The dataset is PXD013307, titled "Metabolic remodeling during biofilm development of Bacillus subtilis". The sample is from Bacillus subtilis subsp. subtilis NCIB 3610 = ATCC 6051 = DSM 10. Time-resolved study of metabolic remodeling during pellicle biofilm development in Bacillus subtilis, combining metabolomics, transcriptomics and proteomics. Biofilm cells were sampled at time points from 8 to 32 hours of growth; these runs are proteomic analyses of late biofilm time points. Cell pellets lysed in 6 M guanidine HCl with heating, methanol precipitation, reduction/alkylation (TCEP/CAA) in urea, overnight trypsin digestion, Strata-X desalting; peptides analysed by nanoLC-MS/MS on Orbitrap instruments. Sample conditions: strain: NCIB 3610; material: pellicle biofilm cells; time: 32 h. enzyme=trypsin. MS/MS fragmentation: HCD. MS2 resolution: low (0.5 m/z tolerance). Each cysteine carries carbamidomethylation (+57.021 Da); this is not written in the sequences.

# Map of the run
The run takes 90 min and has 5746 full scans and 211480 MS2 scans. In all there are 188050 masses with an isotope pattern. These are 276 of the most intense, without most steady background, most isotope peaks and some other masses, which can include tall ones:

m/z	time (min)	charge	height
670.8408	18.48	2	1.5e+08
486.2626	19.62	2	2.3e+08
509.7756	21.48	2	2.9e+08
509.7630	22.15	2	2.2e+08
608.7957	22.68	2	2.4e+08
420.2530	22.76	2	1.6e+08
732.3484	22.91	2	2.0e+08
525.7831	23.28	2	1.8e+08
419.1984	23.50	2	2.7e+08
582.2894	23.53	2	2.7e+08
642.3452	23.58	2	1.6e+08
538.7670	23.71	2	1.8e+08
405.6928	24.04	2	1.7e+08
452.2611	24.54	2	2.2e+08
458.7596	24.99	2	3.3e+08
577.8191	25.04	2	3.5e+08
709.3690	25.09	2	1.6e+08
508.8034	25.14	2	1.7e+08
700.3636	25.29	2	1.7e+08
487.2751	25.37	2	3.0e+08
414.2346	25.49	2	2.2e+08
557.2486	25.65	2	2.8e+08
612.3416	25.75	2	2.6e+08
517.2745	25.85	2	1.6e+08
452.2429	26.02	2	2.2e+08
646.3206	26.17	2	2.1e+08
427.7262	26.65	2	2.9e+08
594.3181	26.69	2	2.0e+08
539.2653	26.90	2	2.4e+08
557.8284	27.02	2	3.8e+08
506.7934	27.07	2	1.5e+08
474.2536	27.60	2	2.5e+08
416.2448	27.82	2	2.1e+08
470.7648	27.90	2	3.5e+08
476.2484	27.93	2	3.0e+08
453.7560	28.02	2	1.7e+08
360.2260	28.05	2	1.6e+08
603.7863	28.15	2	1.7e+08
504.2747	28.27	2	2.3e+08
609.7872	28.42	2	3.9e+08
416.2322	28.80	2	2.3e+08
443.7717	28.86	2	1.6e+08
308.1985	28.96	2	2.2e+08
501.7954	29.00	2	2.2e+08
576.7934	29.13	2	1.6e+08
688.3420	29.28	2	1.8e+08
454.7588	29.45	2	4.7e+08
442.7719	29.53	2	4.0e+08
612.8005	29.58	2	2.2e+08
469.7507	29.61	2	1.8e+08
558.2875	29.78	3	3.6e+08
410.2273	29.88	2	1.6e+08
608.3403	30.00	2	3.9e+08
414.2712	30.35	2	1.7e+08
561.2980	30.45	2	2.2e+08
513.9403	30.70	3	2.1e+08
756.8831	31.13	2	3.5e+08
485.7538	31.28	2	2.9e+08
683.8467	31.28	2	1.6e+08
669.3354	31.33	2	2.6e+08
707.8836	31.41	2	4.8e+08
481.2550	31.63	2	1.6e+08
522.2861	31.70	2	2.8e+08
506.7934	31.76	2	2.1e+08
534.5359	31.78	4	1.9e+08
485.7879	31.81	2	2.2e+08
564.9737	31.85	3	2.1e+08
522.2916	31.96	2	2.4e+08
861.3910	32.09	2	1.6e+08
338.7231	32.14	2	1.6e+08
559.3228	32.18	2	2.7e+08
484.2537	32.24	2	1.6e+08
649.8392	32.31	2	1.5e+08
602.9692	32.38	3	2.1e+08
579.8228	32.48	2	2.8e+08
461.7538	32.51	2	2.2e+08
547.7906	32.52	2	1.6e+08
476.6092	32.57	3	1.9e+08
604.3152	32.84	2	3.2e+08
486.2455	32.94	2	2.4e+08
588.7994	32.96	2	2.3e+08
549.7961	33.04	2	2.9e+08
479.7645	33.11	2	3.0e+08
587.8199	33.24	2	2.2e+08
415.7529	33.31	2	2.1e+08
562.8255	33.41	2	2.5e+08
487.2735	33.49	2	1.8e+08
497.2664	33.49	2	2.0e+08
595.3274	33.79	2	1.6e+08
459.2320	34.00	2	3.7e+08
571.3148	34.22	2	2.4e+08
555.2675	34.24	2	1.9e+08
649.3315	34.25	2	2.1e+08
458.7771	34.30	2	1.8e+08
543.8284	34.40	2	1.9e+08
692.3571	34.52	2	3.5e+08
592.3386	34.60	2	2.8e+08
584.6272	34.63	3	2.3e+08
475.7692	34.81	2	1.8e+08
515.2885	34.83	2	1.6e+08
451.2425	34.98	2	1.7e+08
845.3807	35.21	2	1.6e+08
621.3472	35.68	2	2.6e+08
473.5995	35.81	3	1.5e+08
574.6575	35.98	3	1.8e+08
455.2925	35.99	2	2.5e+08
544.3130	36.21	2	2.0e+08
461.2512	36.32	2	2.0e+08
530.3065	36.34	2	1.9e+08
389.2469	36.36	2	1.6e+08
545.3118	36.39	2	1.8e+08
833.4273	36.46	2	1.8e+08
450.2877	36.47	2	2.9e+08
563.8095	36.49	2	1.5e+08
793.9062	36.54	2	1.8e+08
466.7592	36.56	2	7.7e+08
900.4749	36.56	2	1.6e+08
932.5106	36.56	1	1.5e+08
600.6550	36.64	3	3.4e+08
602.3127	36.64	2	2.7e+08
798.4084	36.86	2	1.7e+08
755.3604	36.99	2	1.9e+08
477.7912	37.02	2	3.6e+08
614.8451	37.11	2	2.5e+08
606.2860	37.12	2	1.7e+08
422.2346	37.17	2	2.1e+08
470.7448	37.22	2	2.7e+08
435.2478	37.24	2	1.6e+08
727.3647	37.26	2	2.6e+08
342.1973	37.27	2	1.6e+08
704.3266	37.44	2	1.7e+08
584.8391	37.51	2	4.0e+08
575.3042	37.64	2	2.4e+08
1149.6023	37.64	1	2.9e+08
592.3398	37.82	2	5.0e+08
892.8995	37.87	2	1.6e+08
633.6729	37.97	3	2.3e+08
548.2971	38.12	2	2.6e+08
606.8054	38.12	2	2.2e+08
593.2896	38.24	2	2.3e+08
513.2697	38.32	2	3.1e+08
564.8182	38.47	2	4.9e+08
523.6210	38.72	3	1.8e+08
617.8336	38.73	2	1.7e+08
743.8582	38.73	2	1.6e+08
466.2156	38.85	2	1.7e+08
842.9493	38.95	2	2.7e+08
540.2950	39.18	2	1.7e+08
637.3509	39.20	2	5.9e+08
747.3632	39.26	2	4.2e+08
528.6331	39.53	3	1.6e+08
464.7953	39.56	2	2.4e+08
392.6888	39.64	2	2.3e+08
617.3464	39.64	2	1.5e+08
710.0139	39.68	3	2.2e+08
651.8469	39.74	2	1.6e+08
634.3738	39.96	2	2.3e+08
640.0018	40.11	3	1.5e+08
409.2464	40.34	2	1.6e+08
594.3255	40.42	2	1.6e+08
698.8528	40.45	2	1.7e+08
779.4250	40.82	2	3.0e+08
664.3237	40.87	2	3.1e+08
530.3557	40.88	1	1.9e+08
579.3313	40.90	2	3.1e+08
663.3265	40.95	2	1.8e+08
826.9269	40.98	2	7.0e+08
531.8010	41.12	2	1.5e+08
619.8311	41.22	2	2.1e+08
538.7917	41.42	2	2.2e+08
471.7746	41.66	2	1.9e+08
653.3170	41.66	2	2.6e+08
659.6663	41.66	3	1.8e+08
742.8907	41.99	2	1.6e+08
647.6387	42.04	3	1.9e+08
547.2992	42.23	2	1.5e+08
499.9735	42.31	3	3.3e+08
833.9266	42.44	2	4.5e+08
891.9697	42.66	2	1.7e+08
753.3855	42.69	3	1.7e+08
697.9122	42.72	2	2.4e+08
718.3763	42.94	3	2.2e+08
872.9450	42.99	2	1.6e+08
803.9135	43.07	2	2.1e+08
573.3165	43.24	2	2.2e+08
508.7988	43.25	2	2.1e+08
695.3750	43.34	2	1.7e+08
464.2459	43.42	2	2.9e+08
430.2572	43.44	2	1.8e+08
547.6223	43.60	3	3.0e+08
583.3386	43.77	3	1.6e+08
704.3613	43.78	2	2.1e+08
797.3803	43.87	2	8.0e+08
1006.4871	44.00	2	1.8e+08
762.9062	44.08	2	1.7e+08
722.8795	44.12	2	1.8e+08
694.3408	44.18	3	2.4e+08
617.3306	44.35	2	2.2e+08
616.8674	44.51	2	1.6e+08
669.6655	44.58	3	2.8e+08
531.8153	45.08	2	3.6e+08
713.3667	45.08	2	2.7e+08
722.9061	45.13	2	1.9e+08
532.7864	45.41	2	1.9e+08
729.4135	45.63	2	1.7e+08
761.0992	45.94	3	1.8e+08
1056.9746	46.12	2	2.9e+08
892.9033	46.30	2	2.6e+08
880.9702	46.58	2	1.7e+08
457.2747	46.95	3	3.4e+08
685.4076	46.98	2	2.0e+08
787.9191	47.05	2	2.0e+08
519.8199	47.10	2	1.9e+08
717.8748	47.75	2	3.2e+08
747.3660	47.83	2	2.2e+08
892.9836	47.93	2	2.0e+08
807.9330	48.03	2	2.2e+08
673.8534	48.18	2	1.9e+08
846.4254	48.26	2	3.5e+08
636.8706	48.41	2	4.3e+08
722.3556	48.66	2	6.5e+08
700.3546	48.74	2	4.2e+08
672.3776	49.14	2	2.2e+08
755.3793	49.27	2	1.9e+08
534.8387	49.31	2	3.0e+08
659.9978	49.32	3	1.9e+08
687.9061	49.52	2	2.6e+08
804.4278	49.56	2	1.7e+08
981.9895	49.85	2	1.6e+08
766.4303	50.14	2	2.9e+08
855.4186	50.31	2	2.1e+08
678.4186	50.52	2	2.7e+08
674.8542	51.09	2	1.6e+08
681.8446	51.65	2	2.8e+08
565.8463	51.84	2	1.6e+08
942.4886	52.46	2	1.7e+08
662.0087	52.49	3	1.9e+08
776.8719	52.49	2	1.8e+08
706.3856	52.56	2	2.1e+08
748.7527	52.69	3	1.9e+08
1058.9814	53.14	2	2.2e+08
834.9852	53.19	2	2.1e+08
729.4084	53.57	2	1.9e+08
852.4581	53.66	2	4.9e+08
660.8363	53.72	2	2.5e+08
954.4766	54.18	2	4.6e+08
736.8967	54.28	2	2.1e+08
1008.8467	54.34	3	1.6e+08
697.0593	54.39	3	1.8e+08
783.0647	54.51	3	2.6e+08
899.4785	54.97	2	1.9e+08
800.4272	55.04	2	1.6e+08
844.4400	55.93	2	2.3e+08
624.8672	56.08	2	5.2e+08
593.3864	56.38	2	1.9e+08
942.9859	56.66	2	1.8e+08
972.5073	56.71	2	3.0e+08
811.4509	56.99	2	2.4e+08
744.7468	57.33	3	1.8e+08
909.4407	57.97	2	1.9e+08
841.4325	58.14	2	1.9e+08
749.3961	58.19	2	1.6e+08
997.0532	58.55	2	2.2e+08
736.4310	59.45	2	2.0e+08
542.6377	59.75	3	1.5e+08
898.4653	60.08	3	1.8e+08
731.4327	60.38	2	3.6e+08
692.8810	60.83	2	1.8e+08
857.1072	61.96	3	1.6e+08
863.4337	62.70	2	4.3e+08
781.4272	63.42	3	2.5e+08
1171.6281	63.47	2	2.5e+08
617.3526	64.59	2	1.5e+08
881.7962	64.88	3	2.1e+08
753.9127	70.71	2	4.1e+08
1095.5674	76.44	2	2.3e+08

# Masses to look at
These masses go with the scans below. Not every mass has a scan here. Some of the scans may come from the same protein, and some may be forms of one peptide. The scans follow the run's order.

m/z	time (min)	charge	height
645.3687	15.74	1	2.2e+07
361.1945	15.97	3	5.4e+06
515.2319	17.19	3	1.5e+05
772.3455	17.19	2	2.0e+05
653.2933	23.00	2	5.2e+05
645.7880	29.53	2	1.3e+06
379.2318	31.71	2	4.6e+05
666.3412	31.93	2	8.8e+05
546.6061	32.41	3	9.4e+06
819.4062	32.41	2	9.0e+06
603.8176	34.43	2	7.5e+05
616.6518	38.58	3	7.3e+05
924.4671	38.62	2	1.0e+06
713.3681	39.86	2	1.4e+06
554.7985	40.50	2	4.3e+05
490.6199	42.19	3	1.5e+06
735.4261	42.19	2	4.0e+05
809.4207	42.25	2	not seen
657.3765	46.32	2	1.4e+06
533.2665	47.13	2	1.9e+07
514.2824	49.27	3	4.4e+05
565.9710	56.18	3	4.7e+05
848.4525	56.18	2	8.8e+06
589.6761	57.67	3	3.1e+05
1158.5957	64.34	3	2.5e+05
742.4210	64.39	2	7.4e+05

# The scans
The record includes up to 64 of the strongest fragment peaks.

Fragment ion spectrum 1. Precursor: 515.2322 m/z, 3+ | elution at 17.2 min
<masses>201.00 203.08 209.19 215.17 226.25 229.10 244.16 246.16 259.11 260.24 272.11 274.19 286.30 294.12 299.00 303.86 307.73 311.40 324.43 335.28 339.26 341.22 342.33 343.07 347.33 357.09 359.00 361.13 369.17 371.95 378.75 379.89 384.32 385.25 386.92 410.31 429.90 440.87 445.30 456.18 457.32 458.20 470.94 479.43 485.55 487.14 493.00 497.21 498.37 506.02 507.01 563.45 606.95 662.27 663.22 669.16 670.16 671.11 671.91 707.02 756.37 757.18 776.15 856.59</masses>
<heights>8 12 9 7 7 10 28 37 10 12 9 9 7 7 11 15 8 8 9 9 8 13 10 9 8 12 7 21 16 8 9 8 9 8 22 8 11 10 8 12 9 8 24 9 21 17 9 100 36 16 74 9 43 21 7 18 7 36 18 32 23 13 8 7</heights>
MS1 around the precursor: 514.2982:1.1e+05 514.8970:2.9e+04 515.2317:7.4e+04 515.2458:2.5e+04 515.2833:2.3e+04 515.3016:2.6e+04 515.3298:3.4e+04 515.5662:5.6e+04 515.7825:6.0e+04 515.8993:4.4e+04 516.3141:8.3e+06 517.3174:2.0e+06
Proposed sequence: MAESGTASEYRGER
Match confidence: 90%
From: ATP-dependent helicase/deoxyribonuclease subunit B (addB, P23477)
Fragment annotation:
606.95: y11^2+
671.11: y12^2+
707.02: y13^2+
361.13: y3
662.27: y5-H2O or y12-H2O^2+
203.08: b2
563.45: y10^2+

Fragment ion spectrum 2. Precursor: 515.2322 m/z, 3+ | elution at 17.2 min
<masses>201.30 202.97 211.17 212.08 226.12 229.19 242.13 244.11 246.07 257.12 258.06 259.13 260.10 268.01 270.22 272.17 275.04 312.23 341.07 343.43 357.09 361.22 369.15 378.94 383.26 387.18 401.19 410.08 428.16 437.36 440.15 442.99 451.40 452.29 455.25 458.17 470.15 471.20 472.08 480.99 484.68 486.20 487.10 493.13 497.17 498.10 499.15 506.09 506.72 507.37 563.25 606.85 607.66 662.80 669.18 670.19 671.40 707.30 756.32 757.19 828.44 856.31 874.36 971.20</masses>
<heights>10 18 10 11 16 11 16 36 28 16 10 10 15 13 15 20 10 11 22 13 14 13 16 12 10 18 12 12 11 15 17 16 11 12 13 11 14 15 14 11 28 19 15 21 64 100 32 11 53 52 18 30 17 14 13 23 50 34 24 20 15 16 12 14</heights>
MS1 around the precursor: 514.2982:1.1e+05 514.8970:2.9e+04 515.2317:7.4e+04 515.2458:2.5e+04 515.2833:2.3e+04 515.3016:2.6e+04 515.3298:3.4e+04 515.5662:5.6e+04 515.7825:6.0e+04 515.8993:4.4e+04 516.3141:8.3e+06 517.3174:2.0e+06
The same precursor as scan 1 and at about the same time. Recurring here: that scan's b2, y3, y10^2+, y11^2+, y12^2+ and y13^2+.
Proposed sequence: MAESGTASEYRGER
Match confidence: 98%
From: ATP-dependent helicase/deoxyribonuclease subunit B (addB, P23477)
Fragment annotation:
671.40: y12^2+
707.30: y13^2+
606.85: y11^2+
563.25: y10^2+
202.97: b2
361.22: y3
401.19: b4-H2O
458.17: b5-H2O

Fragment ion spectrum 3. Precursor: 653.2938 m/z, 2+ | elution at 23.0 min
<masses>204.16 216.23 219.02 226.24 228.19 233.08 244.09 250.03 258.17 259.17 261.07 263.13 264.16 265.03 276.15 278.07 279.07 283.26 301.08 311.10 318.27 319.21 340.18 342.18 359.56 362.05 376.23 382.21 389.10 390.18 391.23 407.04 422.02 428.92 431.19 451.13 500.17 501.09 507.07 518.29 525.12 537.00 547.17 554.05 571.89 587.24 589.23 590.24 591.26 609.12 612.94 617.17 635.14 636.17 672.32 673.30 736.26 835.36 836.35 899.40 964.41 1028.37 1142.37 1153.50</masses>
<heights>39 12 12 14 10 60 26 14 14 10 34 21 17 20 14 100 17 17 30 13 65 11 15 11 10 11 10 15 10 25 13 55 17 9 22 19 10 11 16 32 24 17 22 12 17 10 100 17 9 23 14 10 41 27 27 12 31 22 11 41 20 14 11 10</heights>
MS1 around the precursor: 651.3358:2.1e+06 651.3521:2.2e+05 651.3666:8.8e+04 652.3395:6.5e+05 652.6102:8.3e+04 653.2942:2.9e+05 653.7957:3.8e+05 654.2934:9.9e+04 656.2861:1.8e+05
Proposed sequence: YNEYM(ox)ASINGK
Match confidence: 99%
From: Protein YwqH (ywqH, P96720)
Fragment annotation:
278.07: b2
589.23: y6
318.27: y3
407.04: b3
899.40: y8
204.16: y2
261.07: b2-NH3
518.29: y5
736.26: y7
301.08: y3-NH3
390.18: b3-NH3
431.19: y4
571.89: y10^2+
590.24: y6 isotope
1028.37: y9
250.03: a2
1142.37: y10 or b10-NH3
389.10: b3-H2O

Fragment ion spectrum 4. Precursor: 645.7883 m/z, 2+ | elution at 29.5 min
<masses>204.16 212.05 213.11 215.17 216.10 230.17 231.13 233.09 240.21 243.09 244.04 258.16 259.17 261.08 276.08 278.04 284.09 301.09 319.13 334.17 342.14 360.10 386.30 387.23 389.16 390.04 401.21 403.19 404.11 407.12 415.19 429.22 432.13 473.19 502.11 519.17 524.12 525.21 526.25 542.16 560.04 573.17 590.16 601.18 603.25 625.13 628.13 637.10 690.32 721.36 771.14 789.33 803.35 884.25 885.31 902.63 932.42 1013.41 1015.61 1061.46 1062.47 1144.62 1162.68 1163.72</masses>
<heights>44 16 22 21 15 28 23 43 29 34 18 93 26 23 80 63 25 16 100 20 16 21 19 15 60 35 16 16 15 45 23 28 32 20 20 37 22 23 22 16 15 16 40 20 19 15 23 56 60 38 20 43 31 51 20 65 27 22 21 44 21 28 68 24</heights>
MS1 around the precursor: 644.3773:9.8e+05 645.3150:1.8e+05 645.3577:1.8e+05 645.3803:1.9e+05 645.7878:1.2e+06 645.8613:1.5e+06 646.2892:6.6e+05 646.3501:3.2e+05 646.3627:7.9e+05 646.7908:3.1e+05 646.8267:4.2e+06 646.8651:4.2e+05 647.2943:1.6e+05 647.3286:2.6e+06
Relative to scan 3, the neutral mass is about 15.01 Da lighter. Shared peaks include scan 3's b2, b3 and y2. Shifted by that mass: scan 3's y7 to 721.36, y8 to 884.25, y9 to 1013.41.
Proposed sequence: YNEYMASIN(deam)GK
Match confidence: 98%
From: Protein YwqH (ywqH, P96720)
Fragment annotation:
319.13: y3
278.04: b2
389.16: b3-H2O
637.10: p-H2O^2+
884.25: y8
407.12: b3
204.16: y2
590.16: y6
721.36: y7
519.17: y5
432.13: y4
415.19: y4-NH3
261.08: b2-NH3
1013.41: y9
885.31: y8 isotope
502.11: y5-NH3
542.16: a4
301.09: y3-H2O
573.17: y6-NH3

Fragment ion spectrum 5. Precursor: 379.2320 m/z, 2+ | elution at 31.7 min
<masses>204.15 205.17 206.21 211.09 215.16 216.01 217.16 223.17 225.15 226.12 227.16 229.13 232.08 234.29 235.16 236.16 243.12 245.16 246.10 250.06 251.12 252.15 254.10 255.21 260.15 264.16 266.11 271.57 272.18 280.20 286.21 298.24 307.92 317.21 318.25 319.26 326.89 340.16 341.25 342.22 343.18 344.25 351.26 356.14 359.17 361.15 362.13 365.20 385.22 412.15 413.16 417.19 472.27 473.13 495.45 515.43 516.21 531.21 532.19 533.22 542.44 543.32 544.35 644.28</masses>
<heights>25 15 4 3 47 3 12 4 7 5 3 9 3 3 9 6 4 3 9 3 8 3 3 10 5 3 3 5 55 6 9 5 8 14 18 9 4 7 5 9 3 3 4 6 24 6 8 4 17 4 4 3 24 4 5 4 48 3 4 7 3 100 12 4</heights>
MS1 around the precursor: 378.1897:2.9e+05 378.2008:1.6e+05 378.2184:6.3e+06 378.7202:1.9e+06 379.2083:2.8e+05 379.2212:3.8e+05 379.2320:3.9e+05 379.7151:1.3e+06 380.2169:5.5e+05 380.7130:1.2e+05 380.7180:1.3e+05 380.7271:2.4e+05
Proposed sequence: DVAILAR
Match confidence: 95%
From: ATP-dependent helicase/deoxyribonuclease subunit B (addB, P23477)
Fragment annotation:
543.32: y5
272.18: y5^2+
215.16: b2
472.27: y4
359.17: y3
544.35: y5 isotope
286.21: b3
342.22: y3-NH3
246.10: y2
229.13: y2-NH3
473.13: y4 isotope

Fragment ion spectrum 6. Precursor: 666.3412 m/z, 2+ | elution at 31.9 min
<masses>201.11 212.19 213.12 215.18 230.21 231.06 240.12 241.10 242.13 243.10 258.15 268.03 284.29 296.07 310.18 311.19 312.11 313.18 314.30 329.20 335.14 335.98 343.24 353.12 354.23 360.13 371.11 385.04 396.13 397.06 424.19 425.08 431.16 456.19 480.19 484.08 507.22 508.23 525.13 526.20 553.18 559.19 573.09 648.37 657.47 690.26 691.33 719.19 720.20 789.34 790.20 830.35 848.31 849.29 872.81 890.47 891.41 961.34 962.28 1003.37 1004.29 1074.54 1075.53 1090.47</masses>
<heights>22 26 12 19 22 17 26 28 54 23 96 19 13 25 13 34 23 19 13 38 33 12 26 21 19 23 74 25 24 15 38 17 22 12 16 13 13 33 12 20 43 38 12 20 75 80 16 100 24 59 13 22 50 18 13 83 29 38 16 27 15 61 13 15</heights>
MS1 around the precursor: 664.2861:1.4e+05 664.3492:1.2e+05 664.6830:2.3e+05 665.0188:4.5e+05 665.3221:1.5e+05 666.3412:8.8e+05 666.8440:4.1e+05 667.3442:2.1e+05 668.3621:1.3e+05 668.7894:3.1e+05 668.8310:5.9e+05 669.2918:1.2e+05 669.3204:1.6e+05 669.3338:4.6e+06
Proposed sequence: QEALTVMQAANR
Match confidence: 99%
From: ATP-dependent helicase/deoxyribonuclease subunit B (addB, P23477)
Fragment annotation:
258.15: b2
890.47: y8
690.26: y6
657.47: p-H2O^2+
1074.54: y10
789.34: y7
329.20: b3
424.19: b4-H2O
559.19: y5
311.19: b3-H2O
891.41: y8 isotope
241.10: b2-NH3
1003.37: y9
240.12: b2-H2O
360.13: y3
431.16: y4
230.21: a2
526.20: b5-NH3
691.33: y6 isotope
1004.29: y9 isotope
1075.53: y10 isotope
790.20: y7 isotope
525.13: b5-H2O

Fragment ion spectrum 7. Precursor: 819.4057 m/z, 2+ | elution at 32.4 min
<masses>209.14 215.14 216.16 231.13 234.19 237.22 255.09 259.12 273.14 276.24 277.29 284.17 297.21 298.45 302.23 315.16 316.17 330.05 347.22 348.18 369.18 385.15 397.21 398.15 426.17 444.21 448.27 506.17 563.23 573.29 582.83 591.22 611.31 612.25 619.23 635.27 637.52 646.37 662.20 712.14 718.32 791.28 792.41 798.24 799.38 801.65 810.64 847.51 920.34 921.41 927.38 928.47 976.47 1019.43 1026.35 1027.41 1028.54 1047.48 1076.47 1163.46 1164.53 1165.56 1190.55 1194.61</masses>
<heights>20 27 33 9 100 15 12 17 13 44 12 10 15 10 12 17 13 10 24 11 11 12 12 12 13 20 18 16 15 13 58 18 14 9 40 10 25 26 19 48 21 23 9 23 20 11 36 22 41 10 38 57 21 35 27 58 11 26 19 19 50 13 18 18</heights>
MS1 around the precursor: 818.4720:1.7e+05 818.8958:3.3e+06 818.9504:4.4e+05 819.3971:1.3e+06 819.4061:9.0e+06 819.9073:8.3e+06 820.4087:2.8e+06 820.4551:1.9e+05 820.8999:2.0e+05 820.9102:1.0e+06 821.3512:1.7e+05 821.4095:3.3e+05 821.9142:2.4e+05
Proposed sequence: KGEEFAEEVGNTISK
Match confidence: 99%
From: Protein YwqH (ywqH, P96720)
Fragment annotation:
234.19: y2
920.34: b8
619.23: y6
810.64: p-H2O^2+
1019.43: b9
1047.48: y10
347.22: y3
791.28: b7
847.51: y8
976.47: y9
718.32: y7
444.21: b4
662.20: b6
1076.47: b10
448.27: y4
1194.61: y11
1190.55: b11
591.22: b5
315.16: b3
297.21: b3-H2O
563.23: a5
573.29: b5-H2O
426.17: b4-H2O
921.41: b8 isotope
792.41: b7 isotope

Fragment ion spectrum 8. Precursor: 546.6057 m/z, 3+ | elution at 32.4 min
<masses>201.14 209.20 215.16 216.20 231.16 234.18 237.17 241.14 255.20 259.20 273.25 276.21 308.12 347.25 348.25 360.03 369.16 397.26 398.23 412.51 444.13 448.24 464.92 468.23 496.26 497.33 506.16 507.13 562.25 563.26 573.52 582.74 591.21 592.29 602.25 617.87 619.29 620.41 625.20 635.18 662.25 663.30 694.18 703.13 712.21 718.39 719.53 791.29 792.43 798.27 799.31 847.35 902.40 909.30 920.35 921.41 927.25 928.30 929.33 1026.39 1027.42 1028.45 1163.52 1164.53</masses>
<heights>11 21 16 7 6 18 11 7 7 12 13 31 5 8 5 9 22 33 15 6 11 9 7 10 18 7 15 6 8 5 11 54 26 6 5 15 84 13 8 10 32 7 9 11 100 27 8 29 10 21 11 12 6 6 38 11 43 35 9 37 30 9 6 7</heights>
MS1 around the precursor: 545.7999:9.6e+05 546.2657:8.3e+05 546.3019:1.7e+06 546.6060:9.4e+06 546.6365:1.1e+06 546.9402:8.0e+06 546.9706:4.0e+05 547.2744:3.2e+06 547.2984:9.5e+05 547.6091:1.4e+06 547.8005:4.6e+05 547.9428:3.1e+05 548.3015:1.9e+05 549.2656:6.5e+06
Same neutral mass as scan 7, at another charge and at about the same time. Shared peaks include scan 7's b7, b8, y2, y3, y4, y6, y7 and y8.
Proposed sequence: KGEEFAEEVGNTISK
Match confidence: 99%
From: Protein YwqH (ywqH, P96720)
Fragment annotation:
619.29: y6
920.35: b8
662.25: b6 or y12^2+
791.29: b7
718.39: y7
591.21: b5
234.18: y2
620.41: y6 isotope
847.35: y8
703.13: b13^2+
444.13: b4
921.41: b8 isotope
792.43: b7 isotope
448.24: y4
360.03: y7^2+
347.25: y3
719.53: y7 isotope
562.25: y5
592.29: b5 isotope
902.40: b8-H2O
602.25: y6-NH3

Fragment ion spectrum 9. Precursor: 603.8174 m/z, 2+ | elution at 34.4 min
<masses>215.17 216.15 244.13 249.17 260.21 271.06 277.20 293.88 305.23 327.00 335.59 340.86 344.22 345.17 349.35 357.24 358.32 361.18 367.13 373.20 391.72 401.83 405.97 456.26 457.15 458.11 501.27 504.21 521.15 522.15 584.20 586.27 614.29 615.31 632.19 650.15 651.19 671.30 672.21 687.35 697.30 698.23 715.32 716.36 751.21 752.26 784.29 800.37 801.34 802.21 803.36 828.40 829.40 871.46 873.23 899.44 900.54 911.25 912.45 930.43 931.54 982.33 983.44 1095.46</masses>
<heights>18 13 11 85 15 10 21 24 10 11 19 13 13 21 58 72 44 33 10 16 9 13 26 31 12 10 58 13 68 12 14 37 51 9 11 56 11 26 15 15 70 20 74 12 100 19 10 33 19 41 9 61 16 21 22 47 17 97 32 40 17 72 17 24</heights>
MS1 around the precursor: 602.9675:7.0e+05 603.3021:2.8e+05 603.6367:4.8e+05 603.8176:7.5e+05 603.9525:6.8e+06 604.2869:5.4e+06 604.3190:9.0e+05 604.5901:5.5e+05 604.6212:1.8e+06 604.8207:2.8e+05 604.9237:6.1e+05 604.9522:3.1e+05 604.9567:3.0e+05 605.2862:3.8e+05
Proposed sequence: YLEETDVPLK
Match confidence: 99%
From: ATP-dependent helicase/deoxyribonuclease subunit B (addB, P23477)
Fragment annotation:
751.21: b6
249.17: a2
357.24: y3
930.43: y8
456.26: y4
277.20: b2
752.26: b6 isotope
931.54: y8 isotope
260.21: y2
457.15: y4 isotope

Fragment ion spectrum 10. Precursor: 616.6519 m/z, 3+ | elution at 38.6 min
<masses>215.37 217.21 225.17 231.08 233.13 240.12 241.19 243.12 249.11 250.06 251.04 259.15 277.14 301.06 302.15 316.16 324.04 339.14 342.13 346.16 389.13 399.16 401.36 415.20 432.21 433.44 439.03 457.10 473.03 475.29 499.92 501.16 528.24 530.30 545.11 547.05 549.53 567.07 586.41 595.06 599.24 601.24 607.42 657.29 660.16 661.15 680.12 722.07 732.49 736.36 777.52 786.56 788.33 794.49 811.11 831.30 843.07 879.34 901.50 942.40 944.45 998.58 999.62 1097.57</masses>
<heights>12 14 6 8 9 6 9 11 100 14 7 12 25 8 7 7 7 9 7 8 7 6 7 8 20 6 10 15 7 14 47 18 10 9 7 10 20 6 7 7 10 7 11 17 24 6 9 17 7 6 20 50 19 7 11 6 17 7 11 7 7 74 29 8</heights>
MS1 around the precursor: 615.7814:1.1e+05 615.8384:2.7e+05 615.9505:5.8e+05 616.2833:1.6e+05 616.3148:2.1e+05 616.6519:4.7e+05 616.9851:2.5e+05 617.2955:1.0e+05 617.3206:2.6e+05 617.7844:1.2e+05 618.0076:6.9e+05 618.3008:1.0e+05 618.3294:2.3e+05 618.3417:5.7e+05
Relative to scan 9, the neutral mass is about 641.31 Da heavier. The peaks in common include scan 9's b2. Shifted by that mass: that scan's y2 to 901.50 (y7 here), y3 to 998.58 (y8 here), y4 to 1097.57 (y9 here).
Proposed sequence: YLEETDVPLKLDQER
Match confidence: 99%
From: ATP-dependent helicase/deoxyribonuclease subunit B (addB, P23477)
Fragment annotation:
249.11: a2
998.58: y8
786.56: y13^2+
499.92: y8^2+
999.62: y8 isotope
277.14: b2
549.53: y9^2+
777.52: y13-H2O^2+
432.21: y3
788.33: y6
843.07: y14^2+
657.29: y11^2+
722.07: y12^2+
259.15: b2-H2O
901.50: y7
1097.57: y9
415.20: y3-NH3
595.06: b10^2+

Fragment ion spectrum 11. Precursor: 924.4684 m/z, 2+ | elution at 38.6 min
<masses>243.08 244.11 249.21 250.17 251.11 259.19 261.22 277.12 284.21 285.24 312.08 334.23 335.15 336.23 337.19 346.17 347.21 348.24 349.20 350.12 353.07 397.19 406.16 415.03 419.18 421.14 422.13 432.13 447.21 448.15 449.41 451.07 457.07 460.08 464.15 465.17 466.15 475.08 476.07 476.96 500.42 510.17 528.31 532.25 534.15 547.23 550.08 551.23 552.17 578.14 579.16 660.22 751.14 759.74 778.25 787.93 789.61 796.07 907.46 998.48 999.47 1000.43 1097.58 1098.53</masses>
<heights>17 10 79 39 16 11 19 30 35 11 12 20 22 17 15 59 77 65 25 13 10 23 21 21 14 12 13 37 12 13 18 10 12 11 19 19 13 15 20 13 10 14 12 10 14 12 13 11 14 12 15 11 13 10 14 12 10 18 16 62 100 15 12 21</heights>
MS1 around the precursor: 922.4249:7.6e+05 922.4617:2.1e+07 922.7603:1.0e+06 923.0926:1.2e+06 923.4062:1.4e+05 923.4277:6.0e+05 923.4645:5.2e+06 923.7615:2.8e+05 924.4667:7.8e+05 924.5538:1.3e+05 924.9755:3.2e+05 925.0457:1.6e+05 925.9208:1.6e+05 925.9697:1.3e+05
The same neutral mass as scan 10, at another charge and at about the same time. Recurring here: that scan's b2, y3, y8 and y9.
Proposed sequence: YLEETDVPLKLDQER
Match confidence: 90%
From: ATP-dependent helicase/deoxyribonuclease subunit B (addB, P23477)
Fragment annotation:
249.21: a2
998.48: y8
432.13: y3
277.12: b2
406.16: b3
751.14: b6
1097.58: y9
547.23: y4
660.22: y5
259.19: b2-H2O

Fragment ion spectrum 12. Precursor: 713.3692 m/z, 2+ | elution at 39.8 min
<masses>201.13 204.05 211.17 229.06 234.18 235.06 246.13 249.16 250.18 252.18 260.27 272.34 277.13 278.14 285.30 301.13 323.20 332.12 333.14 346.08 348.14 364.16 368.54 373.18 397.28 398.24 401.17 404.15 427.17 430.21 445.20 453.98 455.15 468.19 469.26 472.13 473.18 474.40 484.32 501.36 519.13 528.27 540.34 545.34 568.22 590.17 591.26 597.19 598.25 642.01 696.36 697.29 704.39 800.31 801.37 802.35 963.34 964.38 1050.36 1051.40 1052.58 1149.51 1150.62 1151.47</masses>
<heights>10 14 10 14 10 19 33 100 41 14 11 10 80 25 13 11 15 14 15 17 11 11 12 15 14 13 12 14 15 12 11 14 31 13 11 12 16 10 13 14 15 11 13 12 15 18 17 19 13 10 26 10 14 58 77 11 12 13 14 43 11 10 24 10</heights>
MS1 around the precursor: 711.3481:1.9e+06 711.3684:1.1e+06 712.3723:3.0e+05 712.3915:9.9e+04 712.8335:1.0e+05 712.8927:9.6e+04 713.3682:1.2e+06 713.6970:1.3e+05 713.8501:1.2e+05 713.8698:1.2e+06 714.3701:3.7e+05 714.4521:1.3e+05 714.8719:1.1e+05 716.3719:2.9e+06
Proposed sequence: LYVSYPIADAEGK
Match confidence: 99%
From: ATP-dependent helicase/deoxyribonuclease subunit B (addB, P23477)
Fragment annotation:
249.16: a2
277.13: b2
800.31: y8
590.17: y6
519.13: y5
333.14: y3
204.05: y2
1050.36: y10
404.15: y4
704.39: p-H2O^2+
963.34: y9
445.20: b4-H2O
348.14: a3
1149.51: y11

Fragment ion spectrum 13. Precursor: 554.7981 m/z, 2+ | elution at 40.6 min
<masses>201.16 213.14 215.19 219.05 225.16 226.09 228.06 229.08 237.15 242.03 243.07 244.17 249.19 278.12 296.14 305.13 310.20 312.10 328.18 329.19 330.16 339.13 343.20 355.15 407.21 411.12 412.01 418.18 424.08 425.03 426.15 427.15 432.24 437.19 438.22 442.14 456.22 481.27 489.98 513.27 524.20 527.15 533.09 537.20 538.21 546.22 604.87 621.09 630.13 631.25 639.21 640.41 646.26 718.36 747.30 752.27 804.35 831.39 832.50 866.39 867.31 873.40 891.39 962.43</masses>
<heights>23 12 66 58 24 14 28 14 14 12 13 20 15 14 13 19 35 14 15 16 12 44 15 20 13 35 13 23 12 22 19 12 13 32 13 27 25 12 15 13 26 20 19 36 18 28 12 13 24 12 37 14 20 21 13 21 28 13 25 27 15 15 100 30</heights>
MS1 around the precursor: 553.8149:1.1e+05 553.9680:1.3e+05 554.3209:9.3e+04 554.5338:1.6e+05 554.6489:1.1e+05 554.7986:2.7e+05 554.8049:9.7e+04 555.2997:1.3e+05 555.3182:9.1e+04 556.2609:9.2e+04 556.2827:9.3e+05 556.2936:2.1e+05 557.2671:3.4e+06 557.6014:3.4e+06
Proposed sequence: ELNLDITYK
Match confidence: 99%
From: ATP-dependent helicase/deoxyribonuclease subunit B (addB, P23477)
Fragment annotation:
215.19: a2
339.13: b3-H2O
639.21: y5
310.20: y2
411.12: y3
962.43: b8
866.39: y7
524.20: y4
752.27: y6
329.19: a3
867.31: y7 isotope
243.07: b2
412.01: y3 isotope

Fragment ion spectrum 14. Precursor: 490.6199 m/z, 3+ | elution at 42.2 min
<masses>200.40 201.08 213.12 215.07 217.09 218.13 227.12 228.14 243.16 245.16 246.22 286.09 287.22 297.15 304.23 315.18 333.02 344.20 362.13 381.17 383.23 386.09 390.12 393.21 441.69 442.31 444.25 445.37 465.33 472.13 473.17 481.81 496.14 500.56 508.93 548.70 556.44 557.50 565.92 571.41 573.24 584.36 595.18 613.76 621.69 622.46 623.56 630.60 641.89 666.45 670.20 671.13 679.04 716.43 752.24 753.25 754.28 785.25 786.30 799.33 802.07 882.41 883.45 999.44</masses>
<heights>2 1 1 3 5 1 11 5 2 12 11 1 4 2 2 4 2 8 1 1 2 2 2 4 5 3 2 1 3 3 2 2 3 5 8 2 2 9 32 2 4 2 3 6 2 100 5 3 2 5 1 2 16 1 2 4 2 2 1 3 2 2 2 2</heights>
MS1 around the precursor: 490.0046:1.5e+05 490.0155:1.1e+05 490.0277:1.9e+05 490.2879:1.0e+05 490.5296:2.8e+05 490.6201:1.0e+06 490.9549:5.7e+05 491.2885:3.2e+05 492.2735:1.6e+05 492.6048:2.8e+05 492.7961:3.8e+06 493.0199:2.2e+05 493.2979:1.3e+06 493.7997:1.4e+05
Proposed sequence: LIINSIQDELRR
Match confidence: 99%
From: ATP-dependent helicase/deoxyribonuclease subunit B (addB, P23477)
Fragment annotation:
622.46: y10^2+
565.92: y9^2+
679.04: y11^2+
227.12: b2
508.93: y8^2+
287.22: y4^2+
573.24: y4
465.33: y7^2+

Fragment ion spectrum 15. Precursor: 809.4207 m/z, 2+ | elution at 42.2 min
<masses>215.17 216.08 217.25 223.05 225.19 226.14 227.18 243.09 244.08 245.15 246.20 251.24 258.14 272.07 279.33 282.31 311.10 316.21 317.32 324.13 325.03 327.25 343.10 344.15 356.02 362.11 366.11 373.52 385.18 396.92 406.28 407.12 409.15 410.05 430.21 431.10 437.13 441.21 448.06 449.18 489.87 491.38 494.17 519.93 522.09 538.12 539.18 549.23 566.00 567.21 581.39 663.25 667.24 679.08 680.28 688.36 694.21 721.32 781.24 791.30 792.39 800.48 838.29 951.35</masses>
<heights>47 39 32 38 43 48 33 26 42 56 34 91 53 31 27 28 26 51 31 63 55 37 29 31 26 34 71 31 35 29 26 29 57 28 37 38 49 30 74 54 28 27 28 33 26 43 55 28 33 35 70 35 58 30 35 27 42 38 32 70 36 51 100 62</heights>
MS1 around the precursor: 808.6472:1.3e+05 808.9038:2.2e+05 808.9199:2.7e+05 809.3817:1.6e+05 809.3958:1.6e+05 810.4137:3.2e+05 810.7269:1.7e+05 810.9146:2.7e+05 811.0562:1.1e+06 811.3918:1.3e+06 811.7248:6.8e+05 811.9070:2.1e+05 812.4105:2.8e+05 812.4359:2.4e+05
Proposed sequence: LHDLSILYQQMEK
Match confidence: 90%
From: ATP-dependent helicase/deoxyribonuclease subunit B (addB, P23477)
Fragment annotation:
251.24: b2
366.11: b3
800.48: p-H2O^2+
223.05: a2
663.25: y5
407.12: y3
396.92: b7^2+

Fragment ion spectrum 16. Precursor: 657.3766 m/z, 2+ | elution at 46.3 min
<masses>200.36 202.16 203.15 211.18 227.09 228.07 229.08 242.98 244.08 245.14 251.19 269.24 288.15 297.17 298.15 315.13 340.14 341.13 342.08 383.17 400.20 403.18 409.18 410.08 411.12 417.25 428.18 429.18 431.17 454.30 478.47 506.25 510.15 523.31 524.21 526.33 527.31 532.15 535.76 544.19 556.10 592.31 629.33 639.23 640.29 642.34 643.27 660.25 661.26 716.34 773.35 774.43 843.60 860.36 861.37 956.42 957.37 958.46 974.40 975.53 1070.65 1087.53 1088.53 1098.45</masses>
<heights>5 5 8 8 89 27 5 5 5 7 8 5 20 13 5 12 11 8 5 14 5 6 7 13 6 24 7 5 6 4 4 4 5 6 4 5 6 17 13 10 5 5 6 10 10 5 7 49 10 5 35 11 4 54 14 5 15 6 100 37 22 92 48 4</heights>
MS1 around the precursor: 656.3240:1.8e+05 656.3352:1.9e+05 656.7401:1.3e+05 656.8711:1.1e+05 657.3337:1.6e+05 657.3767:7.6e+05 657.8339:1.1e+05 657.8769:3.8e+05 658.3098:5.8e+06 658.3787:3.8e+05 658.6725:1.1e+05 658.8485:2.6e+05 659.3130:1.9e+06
Against scan 14, this peptide measures about 156.10 Da lighter. Shared peaks include that scan's b2. Shifted by that mass, divided by the ion's charge: scan 14's y4 to 417.25 (y3 here), y10^2+ to 544.19 (y9^2+ here).
Proposed sequence: LIINSIQDELR
Match confidence: 99%
From: ATP-dependent helicase/deoxyribonuclease subunit B (addB, P23477)
Fragment annotation:
974.40: y8
1087.53: y9
227.09: b2
860.36: y7
660.25: y5
1088.53: y9 isotope
975.53: y8 isotope
773.35: y6
417.25: y3
288.15: y2
532.15: y4
957.37: y8-NH3
861.37: y7 isotope
774.43: y6 isotope
340.14: b3
661.26: y5 isotope
544.19: y9^2+
643.27: y5-NH3
523.31: b5-H2O
958.46: y8-NH3 isotope
956.42: y8-H2O
400.20: y3-NH3
642.34: y5-H2O
454.30: b4

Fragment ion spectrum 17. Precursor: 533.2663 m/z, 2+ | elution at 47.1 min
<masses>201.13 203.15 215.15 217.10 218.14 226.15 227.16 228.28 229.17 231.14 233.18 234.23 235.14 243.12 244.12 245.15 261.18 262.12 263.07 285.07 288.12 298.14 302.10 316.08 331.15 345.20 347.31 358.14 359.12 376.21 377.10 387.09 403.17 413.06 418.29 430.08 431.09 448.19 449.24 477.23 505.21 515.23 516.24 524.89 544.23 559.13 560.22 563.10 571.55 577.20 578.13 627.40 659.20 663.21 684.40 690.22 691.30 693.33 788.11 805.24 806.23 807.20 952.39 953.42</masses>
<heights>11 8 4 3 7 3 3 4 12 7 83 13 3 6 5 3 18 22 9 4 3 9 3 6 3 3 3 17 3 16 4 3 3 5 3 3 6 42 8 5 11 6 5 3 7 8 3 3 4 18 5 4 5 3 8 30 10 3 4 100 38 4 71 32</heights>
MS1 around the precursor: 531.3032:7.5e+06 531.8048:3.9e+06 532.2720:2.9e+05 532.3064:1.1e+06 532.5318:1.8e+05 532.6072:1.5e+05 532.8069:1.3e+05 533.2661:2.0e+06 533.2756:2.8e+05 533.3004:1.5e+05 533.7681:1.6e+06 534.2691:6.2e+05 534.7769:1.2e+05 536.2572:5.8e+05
Proposed sequence: IFDLEWDK
Match confidence: 99%
From: Protein YwqH (ywqH, P96720)
Fragment annotation:
805.24: y6
233.18: a2
952.39: y7
448.19: y3
806.23: y6 isotope
953.42: y7 isotope
690.22: y5
262.12: y2
577.20: y4
261.18: b2
358.14: b3-H2O
376.21: b3
691.30: y5 isotope
559.13: y4-H2O
449.24: y3 isotope
243.12: b2-H2O
578.13: y4 isotope
377.10: b3 isotope
359.12: b3-H2O isotope

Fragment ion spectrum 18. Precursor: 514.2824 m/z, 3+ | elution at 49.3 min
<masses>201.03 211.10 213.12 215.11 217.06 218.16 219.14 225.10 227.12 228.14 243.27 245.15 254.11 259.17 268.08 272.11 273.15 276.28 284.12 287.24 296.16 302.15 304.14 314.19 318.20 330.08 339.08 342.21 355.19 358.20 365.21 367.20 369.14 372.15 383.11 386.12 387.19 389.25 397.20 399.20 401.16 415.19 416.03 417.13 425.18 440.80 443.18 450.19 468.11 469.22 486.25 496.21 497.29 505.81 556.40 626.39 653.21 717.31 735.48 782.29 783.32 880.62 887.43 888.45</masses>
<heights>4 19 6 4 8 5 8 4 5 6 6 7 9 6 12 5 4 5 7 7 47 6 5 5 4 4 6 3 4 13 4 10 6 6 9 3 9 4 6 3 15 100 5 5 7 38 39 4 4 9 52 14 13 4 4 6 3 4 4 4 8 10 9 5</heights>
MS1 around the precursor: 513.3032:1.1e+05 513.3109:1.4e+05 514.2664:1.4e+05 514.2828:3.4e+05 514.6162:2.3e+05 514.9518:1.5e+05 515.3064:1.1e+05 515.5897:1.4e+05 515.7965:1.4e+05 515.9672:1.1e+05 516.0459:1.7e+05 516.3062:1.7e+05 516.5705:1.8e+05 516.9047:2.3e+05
Proposed sequence: unknown

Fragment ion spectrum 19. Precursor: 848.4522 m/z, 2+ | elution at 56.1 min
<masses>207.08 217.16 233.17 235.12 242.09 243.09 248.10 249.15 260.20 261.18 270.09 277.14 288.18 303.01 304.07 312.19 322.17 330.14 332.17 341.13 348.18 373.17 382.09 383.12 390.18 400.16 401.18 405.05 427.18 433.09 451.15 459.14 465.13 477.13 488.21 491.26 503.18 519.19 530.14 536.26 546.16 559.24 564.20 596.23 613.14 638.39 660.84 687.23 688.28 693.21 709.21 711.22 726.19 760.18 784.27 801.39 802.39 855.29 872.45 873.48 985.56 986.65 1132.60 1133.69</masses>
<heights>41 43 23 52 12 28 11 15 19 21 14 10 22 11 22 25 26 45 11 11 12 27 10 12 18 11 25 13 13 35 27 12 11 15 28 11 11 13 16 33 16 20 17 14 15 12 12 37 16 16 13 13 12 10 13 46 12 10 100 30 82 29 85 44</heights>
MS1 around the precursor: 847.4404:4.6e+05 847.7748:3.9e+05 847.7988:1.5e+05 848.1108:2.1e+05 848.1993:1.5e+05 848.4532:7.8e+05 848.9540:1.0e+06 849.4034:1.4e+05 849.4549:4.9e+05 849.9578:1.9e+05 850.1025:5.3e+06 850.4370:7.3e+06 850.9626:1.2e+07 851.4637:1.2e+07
Proposed sequence: YASELFIANGAADLLK
Match confidence: 99%
From: Protein YwqH (ywqH, P96720)
Fragment annotation:
872.45: y9
1132.60: y11
985.56: y10
235.12: b2
801.39: y8
1133.69: y11 isotope
217.16: b2-H2O
207.08: a2
687.23: y7
433.09: b4-H2O
536.26: a5
873.48: y9 isotope
986.65: y10 isotope
488.21: y4
373.17: y3
451.15: b4
322.17: b3
401.18: y8^2+
304.07: b3-H2O
559.24: y5
260.20: y2
564.20: b5
546.16: b5-H2O
688.28: y7 isotope
693.21: b6-H2O
711.22: b6
802.39: y8 isotope
242.09: y2-H2O

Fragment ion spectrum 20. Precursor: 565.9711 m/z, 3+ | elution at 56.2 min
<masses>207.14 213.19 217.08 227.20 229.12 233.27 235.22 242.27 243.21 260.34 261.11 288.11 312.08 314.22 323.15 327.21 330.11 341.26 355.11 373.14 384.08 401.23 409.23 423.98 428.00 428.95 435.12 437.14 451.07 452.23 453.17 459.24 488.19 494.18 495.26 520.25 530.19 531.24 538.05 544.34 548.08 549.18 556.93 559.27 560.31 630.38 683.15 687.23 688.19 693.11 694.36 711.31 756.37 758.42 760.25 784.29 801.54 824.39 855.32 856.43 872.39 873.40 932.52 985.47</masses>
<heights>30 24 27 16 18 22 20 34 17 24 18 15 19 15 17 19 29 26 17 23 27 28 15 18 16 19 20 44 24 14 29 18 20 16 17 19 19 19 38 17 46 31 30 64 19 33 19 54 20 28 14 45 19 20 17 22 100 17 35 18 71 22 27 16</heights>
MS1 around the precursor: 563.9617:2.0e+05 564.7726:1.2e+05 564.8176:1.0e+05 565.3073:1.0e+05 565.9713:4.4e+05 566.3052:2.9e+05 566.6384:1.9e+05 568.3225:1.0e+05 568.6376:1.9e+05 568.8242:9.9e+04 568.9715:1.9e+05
The same neutral mass as scan 19, at another charge and at about the same time. Recurring here: that scan's y3, y4, y5, y7, y8, y8^2+, y9 and y10.
Proposed sequence: YASELFIANGAADLLK
Match confidence: 99%
From: Protein YwqH (ywqH, P96720)
Fragment annotation:
801.54: y8
872.39: y9
559.27: y5
687.23: y7
711.31: b6
437.14: y9^2+
242.27: y2-H2O
630.38: y6
207.14: a2
401.23: y8^2+
217.08: b2-H2O
451.07: b4
260.34: y2
373.14: y3
873.40: y9 isotope
235.22: b2
488.19: y4
560.31: y5 isotope
824.39: b7
985.47: y10

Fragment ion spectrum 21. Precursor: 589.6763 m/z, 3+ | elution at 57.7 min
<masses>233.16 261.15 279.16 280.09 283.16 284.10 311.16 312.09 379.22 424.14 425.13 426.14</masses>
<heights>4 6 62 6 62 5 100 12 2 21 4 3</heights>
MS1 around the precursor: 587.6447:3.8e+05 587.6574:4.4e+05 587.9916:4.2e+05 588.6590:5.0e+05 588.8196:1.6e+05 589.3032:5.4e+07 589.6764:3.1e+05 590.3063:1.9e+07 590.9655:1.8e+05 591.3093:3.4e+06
Proposed sequence: no confident match

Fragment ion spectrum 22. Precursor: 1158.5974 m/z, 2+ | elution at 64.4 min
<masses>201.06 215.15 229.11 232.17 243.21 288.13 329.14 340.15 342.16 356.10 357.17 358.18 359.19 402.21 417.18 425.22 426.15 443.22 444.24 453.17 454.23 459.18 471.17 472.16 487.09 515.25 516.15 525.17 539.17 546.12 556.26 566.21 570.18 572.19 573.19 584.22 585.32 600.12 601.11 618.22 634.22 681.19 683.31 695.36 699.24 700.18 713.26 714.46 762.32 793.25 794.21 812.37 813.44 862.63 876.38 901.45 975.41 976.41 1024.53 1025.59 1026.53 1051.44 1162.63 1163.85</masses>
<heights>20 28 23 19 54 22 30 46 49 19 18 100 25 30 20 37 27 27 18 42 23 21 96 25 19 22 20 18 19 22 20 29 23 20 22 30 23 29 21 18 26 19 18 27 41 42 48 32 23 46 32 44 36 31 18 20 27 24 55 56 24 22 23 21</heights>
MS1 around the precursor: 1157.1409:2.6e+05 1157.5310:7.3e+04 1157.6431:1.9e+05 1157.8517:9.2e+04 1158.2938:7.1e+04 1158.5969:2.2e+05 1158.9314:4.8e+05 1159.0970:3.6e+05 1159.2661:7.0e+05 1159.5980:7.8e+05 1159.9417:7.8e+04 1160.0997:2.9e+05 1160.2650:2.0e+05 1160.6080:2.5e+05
Proposed sequence: no confident match

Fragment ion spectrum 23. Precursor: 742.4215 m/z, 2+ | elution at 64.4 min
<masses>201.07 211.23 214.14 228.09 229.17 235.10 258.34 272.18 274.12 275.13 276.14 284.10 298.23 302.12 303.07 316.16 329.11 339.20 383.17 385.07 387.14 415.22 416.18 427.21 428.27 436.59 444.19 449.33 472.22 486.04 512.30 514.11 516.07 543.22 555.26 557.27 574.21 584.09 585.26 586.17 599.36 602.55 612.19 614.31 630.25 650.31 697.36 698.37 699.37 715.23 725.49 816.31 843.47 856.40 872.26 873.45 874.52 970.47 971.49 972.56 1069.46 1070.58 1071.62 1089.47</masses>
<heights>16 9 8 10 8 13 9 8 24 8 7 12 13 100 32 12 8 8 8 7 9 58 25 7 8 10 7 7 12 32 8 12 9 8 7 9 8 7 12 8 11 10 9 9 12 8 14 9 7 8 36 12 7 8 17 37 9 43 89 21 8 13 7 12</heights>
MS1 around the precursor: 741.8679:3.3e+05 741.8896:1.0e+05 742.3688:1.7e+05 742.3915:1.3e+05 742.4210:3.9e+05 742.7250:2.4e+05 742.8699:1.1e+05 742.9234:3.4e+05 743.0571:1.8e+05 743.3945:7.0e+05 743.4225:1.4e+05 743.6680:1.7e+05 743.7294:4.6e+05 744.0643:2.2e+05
Proposed sequence: DWIVPPLFQLQK
Match confidence: 95%
From: ATP-dependent helicase/deoxyribonuclease subunit B (addB, P23477)
Fragment annotation:
302.12: b2
415.22: b3
970.47: y8
873.45: y7
486.04: y8^2+
274.12: a2
514.11: b4
284.10: b2-H2O
874.52: y7 isotope
516.07: y4
387.14: a3
856.40: y7-NH3
1069.46: y9

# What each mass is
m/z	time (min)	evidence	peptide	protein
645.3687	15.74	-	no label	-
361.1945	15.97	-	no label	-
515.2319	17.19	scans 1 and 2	MAESGTASEYRGER	addB
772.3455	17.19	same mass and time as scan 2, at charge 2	MAESGTASEYRGER	addB
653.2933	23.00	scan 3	YNEYM(ox)ASINGK	ywqH
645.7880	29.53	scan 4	YNEYMASIN(deam)GK	ywqH
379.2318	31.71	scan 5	DVAILAR	addB
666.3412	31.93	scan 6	QEALTVMQAANR	addB
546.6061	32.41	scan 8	KGEEFAEEVGNTISK	ywqH
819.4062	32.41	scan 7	KGEEFAEEVGNTISK	ywqH
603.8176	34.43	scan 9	YLEETDVPLK	addB
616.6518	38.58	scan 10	YLEETDVPLKLDQER	addB
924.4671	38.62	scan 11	YLEETDVPLKLDQER	addB
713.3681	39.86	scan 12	LYVSYPIADAEGK	addB
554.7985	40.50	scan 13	ELNLDITYK	addB
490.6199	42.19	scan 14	LIINSIQDELRR	addB
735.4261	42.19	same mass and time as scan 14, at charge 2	LIINSIQDELRR	addB
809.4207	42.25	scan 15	LHDLSILYQQMEK	addB
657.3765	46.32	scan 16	LIINSIQDELR	addB
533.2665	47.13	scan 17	IFDLEWDK	ywqH
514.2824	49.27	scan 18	no label	-
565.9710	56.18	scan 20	YASELFIANGAADLLK	ywqH
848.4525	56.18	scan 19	YASELFIANGAADLLK	ywqH
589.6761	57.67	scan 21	no label	-
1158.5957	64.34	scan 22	no label	-
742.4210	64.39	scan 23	DWIVPPLFQLQK	addB

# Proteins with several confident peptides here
- Scans 1, 2, 5, 6, 9, 10, 11, 12, 13, 14, 15, 16 and 23: 11 peptides of ATP-dependent helicase/deoxyribonuclease subunit B (addB, P23477). These scans cover residues 17-28, 143-156, 162-174, 268-276, 309-320, 344-350, 479-490, 508-522 and 665-677 of its 1166 residues.
- Scans 3, 4, 7, 8, 17, 19 and 20: 4 peptides of Protein YwqH (ywqH, P96720). These scans cover residues 85-103 and 106-136 of its 140 residues.